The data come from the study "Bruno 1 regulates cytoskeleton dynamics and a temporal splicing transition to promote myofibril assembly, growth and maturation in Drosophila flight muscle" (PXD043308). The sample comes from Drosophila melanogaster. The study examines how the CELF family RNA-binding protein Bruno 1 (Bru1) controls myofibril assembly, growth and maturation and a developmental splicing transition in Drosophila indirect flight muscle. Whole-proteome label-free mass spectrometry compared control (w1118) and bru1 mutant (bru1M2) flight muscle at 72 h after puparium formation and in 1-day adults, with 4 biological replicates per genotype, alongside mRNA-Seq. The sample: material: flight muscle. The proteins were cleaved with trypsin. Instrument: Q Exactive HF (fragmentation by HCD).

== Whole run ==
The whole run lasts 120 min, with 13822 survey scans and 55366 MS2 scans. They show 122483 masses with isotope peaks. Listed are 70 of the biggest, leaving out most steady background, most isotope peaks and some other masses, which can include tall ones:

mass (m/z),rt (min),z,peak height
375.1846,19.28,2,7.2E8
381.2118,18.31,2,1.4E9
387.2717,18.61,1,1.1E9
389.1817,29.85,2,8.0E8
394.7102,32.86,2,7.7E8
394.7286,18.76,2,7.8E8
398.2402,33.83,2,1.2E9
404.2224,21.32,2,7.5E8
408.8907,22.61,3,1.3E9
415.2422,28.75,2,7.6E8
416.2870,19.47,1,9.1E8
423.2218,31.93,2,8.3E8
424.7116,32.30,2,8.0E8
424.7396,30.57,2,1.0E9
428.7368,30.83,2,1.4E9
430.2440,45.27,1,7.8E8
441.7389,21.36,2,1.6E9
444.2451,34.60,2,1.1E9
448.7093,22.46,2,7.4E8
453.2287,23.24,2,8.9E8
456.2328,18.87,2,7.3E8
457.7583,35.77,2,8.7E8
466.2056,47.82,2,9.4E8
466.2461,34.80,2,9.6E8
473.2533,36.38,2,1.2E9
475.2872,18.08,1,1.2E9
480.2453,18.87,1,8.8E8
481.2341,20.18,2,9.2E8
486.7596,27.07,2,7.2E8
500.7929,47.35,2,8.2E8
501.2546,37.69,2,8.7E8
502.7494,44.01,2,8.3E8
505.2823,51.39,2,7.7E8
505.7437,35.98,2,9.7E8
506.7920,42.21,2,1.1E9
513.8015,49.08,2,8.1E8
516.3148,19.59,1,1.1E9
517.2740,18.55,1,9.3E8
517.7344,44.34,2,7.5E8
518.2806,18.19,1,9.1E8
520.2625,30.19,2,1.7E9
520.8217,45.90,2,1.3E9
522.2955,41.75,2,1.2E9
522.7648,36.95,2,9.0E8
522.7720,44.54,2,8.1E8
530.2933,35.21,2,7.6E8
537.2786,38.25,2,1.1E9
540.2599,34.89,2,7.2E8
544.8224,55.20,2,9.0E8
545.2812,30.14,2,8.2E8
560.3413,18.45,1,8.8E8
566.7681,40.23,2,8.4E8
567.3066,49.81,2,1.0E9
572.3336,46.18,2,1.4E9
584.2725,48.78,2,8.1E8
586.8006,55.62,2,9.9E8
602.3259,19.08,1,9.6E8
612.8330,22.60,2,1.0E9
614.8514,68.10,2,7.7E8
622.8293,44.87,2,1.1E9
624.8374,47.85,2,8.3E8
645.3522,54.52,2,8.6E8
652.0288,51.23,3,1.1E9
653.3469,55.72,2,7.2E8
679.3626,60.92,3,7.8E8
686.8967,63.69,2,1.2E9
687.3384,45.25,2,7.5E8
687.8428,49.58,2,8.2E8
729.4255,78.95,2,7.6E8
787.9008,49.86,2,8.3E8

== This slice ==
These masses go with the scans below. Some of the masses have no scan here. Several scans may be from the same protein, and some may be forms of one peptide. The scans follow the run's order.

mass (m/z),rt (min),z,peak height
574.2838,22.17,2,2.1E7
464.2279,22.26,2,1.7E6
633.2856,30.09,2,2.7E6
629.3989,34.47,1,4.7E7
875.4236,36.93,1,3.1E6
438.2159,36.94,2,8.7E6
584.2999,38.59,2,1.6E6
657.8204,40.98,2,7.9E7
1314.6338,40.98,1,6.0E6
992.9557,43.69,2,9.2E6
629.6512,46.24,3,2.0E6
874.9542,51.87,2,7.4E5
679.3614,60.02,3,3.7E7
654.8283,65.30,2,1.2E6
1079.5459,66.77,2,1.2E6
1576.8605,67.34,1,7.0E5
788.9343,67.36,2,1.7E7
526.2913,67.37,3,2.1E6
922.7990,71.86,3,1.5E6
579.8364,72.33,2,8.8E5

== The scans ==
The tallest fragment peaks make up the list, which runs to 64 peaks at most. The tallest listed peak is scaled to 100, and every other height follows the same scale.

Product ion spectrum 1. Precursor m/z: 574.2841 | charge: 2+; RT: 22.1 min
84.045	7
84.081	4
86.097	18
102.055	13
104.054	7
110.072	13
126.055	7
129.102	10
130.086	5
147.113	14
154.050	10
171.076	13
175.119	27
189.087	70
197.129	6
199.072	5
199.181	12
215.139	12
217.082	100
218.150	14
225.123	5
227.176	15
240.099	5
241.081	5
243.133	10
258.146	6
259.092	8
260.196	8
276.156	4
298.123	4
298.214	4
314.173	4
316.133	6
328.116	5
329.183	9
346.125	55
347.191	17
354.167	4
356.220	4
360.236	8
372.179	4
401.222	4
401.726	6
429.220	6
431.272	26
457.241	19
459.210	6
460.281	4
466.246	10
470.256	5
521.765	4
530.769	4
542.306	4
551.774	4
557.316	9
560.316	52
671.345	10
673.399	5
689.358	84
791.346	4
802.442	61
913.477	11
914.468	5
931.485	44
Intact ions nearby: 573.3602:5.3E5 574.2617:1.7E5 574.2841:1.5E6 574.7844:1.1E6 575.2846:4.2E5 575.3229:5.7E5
Proposed sequence: TDEIEEKQR
Confidence: 75%
Identified fragments: 217.082 b2; 689.358 y5; 189.087 a2; 802.442 y6; 346.125 b3; 560.316 y4; 931.485 y7; 175.119 y1; 431.272 y3; 457.241 y7-18(2+); 86.097 immonium L/I; 102.055 immonium E; 215.139 internal-EI-28; 913.477 y7-18; 243.133 internal-EI; 671.345 y5-18; 466.246 y7(2+); 259.092 internal-EE; 84.045 immonium E-18; 258.146 internal-EK; 459.210 b4; 401.726 y6(2+); 241.081 internal-EE-18; 199.072 b2-18; 328.116 b3-18; 225.123 internal-EI-18; 354.167 internal-EIE-18; 84.081 immonium K-17; 542.306 y4-18; 372.179 internal-EIE

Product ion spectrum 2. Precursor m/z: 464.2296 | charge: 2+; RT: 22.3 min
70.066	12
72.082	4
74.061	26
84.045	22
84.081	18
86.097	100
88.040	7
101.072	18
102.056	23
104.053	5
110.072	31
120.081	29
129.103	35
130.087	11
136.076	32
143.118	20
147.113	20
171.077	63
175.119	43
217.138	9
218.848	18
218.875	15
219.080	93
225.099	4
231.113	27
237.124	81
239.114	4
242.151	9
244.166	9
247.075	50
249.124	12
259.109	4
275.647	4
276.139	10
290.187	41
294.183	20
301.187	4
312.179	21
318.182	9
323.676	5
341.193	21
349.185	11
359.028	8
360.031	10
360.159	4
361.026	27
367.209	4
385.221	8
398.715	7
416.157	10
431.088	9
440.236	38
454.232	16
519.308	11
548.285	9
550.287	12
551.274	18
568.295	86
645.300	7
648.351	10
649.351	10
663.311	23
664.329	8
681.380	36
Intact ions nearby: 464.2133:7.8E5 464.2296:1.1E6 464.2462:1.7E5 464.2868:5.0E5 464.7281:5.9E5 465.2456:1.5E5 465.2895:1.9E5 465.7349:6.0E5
Proposed sequence: DMIQQHR
Confidence: 99%
Identified fragments: 86.097 immonium L/I; 219.080 a2; 568.295 y4; 247.075 b2; 175.119 y1; 440.236 y3; 681.380 y5; 110.072 immonium H; 84.045 immonium Q-17; 341.193 y5(2+); 312.179 y2; 101.072 immonium Q; 551.274 y4-17; 550.287 y4-18; 276.139 y4-17(2+); 242.151 internal-IQ; 88.040 a1; 104.053 immonium M; 360.159 b3

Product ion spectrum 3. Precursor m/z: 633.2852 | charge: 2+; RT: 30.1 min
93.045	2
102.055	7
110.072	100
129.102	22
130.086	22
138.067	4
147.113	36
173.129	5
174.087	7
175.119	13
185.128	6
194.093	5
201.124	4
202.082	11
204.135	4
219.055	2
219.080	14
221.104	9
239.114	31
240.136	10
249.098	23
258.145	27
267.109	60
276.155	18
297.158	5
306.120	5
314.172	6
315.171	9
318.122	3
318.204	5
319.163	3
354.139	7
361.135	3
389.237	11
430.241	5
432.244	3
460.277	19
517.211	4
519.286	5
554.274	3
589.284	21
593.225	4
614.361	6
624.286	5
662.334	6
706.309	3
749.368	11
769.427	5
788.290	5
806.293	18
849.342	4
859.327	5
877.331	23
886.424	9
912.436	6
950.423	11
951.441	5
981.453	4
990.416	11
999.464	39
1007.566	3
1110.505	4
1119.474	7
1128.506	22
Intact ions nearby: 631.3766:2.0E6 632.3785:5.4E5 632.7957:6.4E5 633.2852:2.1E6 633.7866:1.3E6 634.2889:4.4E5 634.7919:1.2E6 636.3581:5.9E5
Proposed sequence: HESYSSDALEK
Confidence: 99%
Identified fragments: 110.072 immonium H; 267.109 b2; 999.464 y9; 147.113 y1; 239.114 a2; 258.145 y2-18; 877.331 b8; 249.098 b2-18; 130.086 y1-17; 1128.506 y10; 129.102 y1-18; 460.277 y4; 276.155 y2; 806.293 b7; 990.416 b9; 389.237 y3; 749.368 y7; 354.139 b3; 102.055 immonium E; 912.436 y8; 314.172 internal-ALE; 662.334 y6; 185.128 internal-AL; 859.327 b8-18; 624.286 precursor-18(2+); 788.290 b7-18; 517.211 b4; 981.453 y9-18; 849.342 a8; 1110.505 y10-18; 361.135 internal-SSDA

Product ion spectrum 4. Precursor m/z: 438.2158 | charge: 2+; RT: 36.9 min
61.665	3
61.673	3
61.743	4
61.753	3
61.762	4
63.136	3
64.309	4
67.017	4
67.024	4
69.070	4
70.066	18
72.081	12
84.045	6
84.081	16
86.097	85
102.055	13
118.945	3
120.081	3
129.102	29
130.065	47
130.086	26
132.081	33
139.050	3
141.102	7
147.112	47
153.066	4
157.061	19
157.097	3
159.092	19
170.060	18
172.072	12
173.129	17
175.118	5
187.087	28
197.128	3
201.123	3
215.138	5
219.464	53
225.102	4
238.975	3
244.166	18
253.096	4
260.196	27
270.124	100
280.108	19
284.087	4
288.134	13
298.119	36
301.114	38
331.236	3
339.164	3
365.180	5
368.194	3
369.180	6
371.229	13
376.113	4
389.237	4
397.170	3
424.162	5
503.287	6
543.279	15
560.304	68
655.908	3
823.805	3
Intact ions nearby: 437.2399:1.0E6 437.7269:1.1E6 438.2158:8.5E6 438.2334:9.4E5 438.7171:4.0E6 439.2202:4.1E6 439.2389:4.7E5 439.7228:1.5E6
Proposed sequence: EWGNEIK
Confidence: 98%
Identified fragments: 86.097 immonium L/I; 560.304 y5; 147.112 y1; 301.114 internal-GNE; 298.119 b2-18; 129.102 y1-18; 260.196 y2; 130.086 y1-17; 159.092 immonium W; 84.081 immonium K-17; 543.279 y5-17; 288.134 a2; 371.229 y3-18; 102.055 a1; 84.045 immonium E-18; 503.287 y4; 365.180 y6-17(2+); 389.237 y3

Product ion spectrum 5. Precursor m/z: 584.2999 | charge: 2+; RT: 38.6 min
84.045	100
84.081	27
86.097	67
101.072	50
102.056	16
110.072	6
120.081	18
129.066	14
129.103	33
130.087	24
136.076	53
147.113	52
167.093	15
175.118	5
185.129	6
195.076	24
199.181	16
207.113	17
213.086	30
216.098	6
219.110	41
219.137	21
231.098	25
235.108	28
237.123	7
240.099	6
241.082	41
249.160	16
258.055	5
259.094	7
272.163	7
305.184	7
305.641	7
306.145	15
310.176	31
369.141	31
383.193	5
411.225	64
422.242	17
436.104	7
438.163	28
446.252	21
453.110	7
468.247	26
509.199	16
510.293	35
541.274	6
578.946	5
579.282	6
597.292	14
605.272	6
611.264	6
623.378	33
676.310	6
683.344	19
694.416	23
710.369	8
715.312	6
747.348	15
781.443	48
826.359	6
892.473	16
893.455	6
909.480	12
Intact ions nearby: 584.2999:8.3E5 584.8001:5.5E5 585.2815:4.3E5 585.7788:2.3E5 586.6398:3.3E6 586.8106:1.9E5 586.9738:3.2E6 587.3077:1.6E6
Proposed sequence: EEQSALVTYK
Confidence: 99%
Identified fragments: 84.045 immonium E-18; 86.097 immonium L/I; 411.225 y3; 136.076 immonium Y; 147.113 y1; 101.072 immonium Q; 781.443 y7; 241.082 b2-18; 510.293 y4; 129.103 y1-18; 623.378 y5; 369.141 b3-18; 310.176 y2; 84.081 immonium K-17; 231.098 a2; 130.087 y1-17; 694.416 y6; 446.252 y8-18(2+); 102.056 a1; 892.473 y8-17; 259.094 b2; 272.163 internal-SAL; 185.129 internal-AL; 216.098 internal-QS
Likely co-fragmented peptide: YAALAAPM[Oxidation]GER (2+, m/z 583.29): 175.118 y1; 235.108 b2; 306.145 b3; 605.272 y5; 676.310 y6; 747.348 y7

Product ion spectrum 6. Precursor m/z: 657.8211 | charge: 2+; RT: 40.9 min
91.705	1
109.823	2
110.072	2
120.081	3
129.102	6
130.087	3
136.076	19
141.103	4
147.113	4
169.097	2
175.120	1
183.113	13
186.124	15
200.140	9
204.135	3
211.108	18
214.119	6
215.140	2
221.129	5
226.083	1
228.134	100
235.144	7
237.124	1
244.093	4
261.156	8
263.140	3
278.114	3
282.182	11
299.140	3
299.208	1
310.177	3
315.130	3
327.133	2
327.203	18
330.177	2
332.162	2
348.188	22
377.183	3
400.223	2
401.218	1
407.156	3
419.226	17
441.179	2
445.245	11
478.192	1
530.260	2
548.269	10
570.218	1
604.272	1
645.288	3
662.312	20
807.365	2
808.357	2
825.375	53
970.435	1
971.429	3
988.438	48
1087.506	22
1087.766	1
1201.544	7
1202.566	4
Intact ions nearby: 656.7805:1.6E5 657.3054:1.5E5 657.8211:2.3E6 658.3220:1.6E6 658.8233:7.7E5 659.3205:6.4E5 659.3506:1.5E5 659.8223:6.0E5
Proposed sequence: INVYYNEASGGK
Confidence: 99%
Identified fragments: 228.134 b2; 825.375 y8; 988.438 y9; 1087.506 y10; 348.188 y4; 662.312 y7; 136.076 immonium Y; 327.203 b3; 211.108 b2-17; 419.226 y5; 186.124 y2-18; 548.269 y6; 200.140 a2; 261.156 y3; 1201.544 y11; 235.144 internal-VY-28; 129.102 y1-18; 214.119 internal-NV; 147.113 y1; 244.093 internal-NE; 204.135 y2; 315.130 internal-NEA; 310.177 b3-17; 377.183 internal-NVY; 407.156 internal-YNE; 299.140 internal-YY-28; 263.140 internal-VY; 645.288 y7-17; 278.114 internal-YN; 130.087 y1-17; 530.260 y6-18; 441.179 internal-YYN; 807.365 y8-18; 327.133 internal-YY; 330.177 y4-18; 570.218 internal-YYNE; 401.218 y5-18; 970.435 y9-18; 226.083 internal-NE-18; 478.192 internal-YNEA; 299.208 a3

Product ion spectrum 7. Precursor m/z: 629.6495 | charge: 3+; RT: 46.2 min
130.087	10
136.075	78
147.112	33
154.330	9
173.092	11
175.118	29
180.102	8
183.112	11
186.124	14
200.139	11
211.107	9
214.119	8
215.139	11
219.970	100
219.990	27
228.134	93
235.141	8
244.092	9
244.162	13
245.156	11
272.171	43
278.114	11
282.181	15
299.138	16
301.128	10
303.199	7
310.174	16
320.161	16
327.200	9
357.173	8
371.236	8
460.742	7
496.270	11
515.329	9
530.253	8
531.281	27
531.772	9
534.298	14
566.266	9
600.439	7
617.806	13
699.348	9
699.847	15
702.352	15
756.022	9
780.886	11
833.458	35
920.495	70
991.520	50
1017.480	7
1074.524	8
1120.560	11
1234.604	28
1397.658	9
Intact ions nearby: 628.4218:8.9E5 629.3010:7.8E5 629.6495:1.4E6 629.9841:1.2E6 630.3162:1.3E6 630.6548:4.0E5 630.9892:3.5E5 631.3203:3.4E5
Against scan 6, the neutral mass is about 572.30 Da heavier. The peaks in common include that scan's b2 and b3. Shifted by that mass: scan 6's y3 to 833.458 (y7 here), y4 to 920.495 (y8 here), y5 to 991.520 (y9 here), y6 to 1120.560 (y10 here), y7 to 1234.604 (y11 here).
Proposed sequence: INVYYNEASGGK[Carbamidomethyl]YVPR
Confidence: 70%
Identified fragments: 228.134 b2; 136.075 immonium Y; 920.495 y8; 991.520 y9; 272.171 y2; 833.458 y7; 175.118 y1; 1234.604 y11; 310.174 b3-17; 699.847 y12(2+) iso1; 534.298 y4; 186.124 y3(2+); 617.806 y11(2+); 278.114 internal-YN; 496.270 y9(2+); 200.139 a2; 780.886 y13(2+); 1120.560 y10; 211.107 b2-17; 327.200 b3; 699.348 y12(2+); 1397.658 y12; 244.092 internal-NE; 371.236 y3; 214.119 internal-NV; 460.742 y8(2+)

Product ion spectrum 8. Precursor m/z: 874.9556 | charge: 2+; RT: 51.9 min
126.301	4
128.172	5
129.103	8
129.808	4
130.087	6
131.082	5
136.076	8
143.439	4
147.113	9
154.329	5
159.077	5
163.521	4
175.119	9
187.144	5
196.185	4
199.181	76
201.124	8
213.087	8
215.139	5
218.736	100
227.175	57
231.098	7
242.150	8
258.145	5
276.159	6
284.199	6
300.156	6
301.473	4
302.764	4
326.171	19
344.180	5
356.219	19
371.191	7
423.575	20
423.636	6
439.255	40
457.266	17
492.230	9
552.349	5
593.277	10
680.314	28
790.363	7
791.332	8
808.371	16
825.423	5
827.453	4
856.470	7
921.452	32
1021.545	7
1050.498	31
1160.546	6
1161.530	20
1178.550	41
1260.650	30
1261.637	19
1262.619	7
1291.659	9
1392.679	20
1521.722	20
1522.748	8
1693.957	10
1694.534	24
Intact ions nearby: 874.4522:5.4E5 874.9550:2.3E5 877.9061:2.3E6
Proposed sequence: unidentified

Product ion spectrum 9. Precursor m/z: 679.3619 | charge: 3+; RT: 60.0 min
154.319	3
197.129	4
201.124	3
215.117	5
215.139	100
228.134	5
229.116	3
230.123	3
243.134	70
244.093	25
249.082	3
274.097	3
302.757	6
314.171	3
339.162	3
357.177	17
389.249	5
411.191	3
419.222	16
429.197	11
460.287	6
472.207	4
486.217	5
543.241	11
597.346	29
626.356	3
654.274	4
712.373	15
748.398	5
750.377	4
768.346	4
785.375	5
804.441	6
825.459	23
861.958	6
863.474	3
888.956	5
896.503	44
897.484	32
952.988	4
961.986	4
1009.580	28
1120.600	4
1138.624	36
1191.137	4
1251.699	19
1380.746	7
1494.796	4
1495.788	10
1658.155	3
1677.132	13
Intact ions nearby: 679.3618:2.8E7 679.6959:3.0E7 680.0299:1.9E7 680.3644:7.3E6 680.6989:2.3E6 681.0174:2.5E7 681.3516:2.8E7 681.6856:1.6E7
Proposed sequence: NELDLINEYNLRM[Oxidation]LLR isolated at M+1
Confidence: 35%
Identified fragments: 896.503 y14(2+); 244.093 b2; 357.177 b3; 472.207 b4; 339.162 b3-18

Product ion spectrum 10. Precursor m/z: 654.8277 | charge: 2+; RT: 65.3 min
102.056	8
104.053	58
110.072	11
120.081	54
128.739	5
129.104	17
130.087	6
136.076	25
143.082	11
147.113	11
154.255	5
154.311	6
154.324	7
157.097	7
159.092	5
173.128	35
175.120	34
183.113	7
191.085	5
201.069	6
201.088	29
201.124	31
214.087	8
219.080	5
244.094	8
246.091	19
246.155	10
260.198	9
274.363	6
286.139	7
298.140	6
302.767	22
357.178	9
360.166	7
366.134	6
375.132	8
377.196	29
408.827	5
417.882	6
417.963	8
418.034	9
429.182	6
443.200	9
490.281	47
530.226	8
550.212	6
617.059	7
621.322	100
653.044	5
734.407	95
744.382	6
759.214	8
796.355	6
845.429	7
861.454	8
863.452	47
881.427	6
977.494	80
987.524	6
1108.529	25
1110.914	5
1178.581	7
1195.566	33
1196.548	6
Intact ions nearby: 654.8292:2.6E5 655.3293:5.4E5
Proposed sequence: LSMNEIMIMAR
Confidence: 99%
Identified fragments: 621.322 y5; 734.407 y6; 977.494 y8; 104.053 immonium M; 490.281 y4; 863.452 y7; 173.128 a2; 175.120 y1; 1195.566 y10; 201.124 b2; 377.196 y3; 1108.529 y9; 246.091 internal-MN; 246.155 y2; 357.178 internal-NEI; 244.094 internal-NE; 102.056 immonium E; 375.132 internal-MNE; 183.113 b2-18; 201.069 internal-SM-18; 429.182 b4-17; 191.085 internal-SM-28; 219.080 internal-SM

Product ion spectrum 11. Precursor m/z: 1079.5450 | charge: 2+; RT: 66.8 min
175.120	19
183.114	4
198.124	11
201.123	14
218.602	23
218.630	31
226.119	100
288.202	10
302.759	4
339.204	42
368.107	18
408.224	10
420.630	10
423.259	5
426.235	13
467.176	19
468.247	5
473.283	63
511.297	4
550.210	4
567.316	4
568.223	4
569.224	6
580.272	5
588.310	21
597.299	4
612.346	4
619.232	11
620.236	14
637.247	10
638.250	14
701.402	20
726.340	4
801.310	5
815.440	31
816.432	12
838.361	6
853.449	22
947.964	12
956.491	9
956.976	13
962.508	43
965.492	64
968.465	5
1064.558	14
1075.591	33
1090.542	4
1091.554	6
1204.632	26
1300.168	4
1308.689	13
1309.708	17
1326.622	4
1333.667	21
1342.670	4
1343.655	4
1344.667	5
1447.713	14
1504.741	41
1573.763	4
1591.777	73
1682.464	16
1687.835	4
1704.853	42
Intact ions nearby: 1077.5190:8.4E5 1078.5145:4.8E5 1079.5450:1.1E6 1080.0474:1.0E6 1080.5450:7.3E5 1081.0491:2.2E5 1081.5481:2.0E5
Proposed sequence: EVPQLSGNEELFNLDGQIR
Confidence: 99%
Identified fragments: 226.119 internal-PQ; 1591.777 y14; 965.492 y17(2+); 473.283 y4; 962.508 y8; 339.204 internal-PQL; 1704.853 y15; 1504.741 y13; 1075.591 y9; 815.440 y7; 1204.632 y10; 588.310 y5; 1333.667 y11; 701.402 y6; 175.120 y1; 1447.713 y12; 201.123 a2; 426.235 internal-PQLS; 956.976 y17-17(2+); 198.124 internal-PQ-28; 288.202 y2; 956.491 y17-18(2+); 1344.667 b12 iso1; 1326.622 b12-17; 597.299 internal-PQLSGN; 1687.835 y15-17; 1343.655 b12; 1573.763 y14-18; 567.316 b5

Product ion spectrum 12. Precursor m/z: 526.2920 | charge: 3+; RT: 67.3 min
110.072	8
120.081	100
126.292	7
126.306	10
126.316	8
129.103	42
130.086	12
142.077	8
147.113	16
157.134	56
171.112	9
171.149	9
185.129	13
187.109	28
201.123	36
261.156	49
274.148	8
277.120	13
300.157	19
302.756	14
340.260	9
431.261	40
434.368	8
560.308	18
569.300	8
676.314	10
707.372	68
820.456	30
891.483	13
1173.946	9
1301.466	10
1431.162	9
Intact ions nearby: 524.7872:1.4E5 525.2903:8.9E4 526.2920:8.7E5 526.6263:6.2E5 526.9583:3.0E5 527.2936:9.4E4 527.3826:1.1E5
Proposed sequence: ALDVTSVAIFEGINK
Confidence: 99%
Identified fragments: 120.081 immonium F; 707.372 y6; 157.134 a2; 261.156 y2; 129.103 y1-18; 431.261 y4; 201.123 internal-VT; 820.456 y7; 187.109 internal-SV; 300.157 b3; 560.308 y5; 147.113 y1; 277.120 internal-FE; 185.129 b2; 130.086 y1-17; 171.112 internal-VA

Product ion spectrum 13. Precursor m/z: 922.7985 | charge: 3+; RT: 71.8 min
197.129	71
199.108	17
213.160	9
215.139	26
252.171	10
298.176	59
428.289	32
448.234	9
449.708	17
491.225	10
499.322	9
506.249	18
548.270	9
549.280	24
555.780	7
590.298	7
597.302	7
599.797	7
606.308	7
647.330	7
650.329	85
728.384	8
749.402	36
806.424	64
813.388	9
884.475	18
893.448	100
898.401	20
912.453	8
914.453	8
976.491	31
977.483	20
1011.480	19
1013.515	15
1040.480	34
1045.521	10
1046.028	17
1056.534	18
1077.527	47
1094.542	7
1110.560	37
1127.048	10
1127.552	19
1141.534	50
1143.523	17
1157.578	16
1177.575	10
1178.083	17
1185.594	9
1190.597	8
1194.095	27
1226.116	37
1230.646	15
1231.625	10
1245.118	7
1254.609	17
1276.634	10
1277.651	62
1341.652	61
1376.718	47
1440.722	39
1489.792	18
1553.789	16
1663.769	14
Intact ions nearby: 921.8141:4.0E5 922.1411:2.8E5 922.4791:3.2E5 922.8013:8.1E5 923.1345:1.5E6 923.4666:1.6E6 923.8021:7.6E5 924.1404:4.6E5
Proposed sequence: LTTPTYGDLNHLVSLTM[Oxidation]SGVTTC[Carbamidomethyl]LR
Confidence: 99%
Identified fragments: 893.448 y8; 650.329 y5; 197.129 b2-18; 806.424 y7; 1277.651 y12-64; 1341.652 y12; 298.176 b3-18; 1141.534 y10; 1376.718 y13-64; 1440.722 y13; 1226.116 y22(2+); 749.402 y6; 1040.480 y9; 976.491 y9-64; 215.139 b2; 549.280 y4; 1127.552 y20(2+) iso1; 199.108 internal-TP; 1254.609 y11; 1178.083 y21(2+) iso1; 1046.028 y19(2+) iso1; 1553.789 y14; 1276.634 y23(2+); 1127.048 y20(2+); 1177.575 y21(2+); 1045.521 y19(2+); 448.234 y3; 213.160 internal-LV

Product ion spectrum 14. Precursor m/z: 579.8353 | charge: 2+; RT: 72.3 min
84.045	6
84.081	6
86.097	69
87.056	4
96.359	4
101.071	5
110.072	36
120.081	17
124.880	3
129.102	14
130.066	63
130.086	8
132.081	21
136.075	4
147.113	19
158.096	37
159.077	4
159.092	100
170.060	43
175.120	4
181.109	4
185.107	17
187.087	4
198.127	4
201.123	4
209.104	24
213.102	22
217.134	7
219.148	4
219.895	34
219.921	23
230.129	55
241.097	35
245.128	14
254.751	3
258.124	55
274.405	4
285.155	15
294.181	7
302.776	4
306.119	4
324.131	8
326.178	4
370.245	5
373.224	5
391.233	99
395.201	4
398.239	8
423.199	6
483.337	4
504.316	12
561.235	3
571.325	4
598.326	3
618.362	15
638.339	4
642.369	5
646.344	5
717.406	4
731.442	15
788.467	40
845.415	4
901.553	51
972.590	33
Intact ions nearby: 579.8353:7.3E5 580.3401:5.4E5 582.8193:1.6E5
Proposed sequence: WALGLNLPFK
Confidence: 99%
Identified fragments: 159.092 immonium W; 391.233 y3; 86.097 immonium L/I; 230.129 a2; 258.124 b2; 901.553 y8; 788.467 y7; 972.590 y9; 147.113 y1; 120.081 immonium F; 285.155 internal-GLN; 618.362 y5; 731.442 y6; 129.102 y1-18; 245.128 internal-PF; 504.316 y4; 130.086 y1-17; 398.239 internal-LGLN; 217.134 internal-PF-28; 294.181 y2; 84.081 immonium K-17; 373.224 y3-18; 571.325 precursor-17(2+); 87.056 immonium N; 638.339 b6-17

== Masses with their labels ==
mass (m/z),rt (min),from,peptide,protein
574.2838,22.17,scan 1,TDEIEEKQR (uncertain),-
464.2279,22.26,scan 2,DMIQQHR,sturkopf
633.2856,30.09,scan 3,HESYSSDALEK,mod
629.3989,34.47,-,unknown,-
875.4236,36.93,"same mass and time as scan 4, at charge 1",EWGNEIK,VhaM9.7-b
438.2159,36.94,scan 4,EWGNEIK,VhaM9.7-b
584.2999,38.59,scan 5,EEQSALVTYK,CG1090
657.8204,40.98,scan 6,INVYYNEASGGK,betaTub56D
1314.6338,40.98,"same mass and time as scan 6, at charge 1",INVYYNEASGGK,betaTub56D
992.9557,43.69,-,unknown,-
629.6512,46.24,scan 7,INVYYNEASGGK[Carbamidomethyl]YVPR (uncertain),"betaTub56D, if the peptide is right"
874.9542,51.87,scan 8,unknown,-
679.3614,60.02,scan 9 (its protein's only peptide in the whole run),NELDLINEYNLRM[Oxidation]LLR isolated at M+1 (only a guess),"Gyf, if the peptide is right (rests on one peptide)"
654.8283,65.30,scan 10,LSMNEIMIMAR,VhaM9.7-b
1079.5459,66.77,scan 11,EVPQLSGNEELFNLDGQIR,sturkopf
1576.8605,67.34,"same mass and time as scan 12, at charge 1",ALDVTSVAIFEGINK,ox
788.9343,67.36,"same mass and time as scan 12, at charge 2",ALDVTSVAIFEGINK,ox
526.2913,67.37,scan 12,ALDVTSVAIFEGINK,ox
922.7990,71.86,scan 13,LTTPTYGDLNHLVSLTM[Oxidation]SGVTTC[Carbamidomethyl]LR,betaTub56D
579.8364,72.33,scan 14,WALGLNLPFK,CG1090

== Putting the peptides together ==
- Scans 2 and 11: 2 peptides of Lipid droplet-associated hydrolase (sturkopf, Q9W0H3). These scans cover residues 79-97 and 299-305 of its 307 residues.
- Scans 4 and 10: 2 peptides of V-type proton ATPase subunit (VhaM9.7-b, Q8SZ31). These scans cover residues 65-82 of its 89 residues.
- Scans 5 and 14: 2 peptides of Probable sodium/potassium/calcium exchanger CG1090 (CG1090, Q9VN12). These scans cover residues 268-277 and 282-291 of its 633 residues.
- Scans 6 and 13: 2 peptides of Tubulin beta-1 chain (betaTub56D, Q24560). These scans cover residues 47-58 and 217-241 of its 447 residues. Scan 7 may belong here too.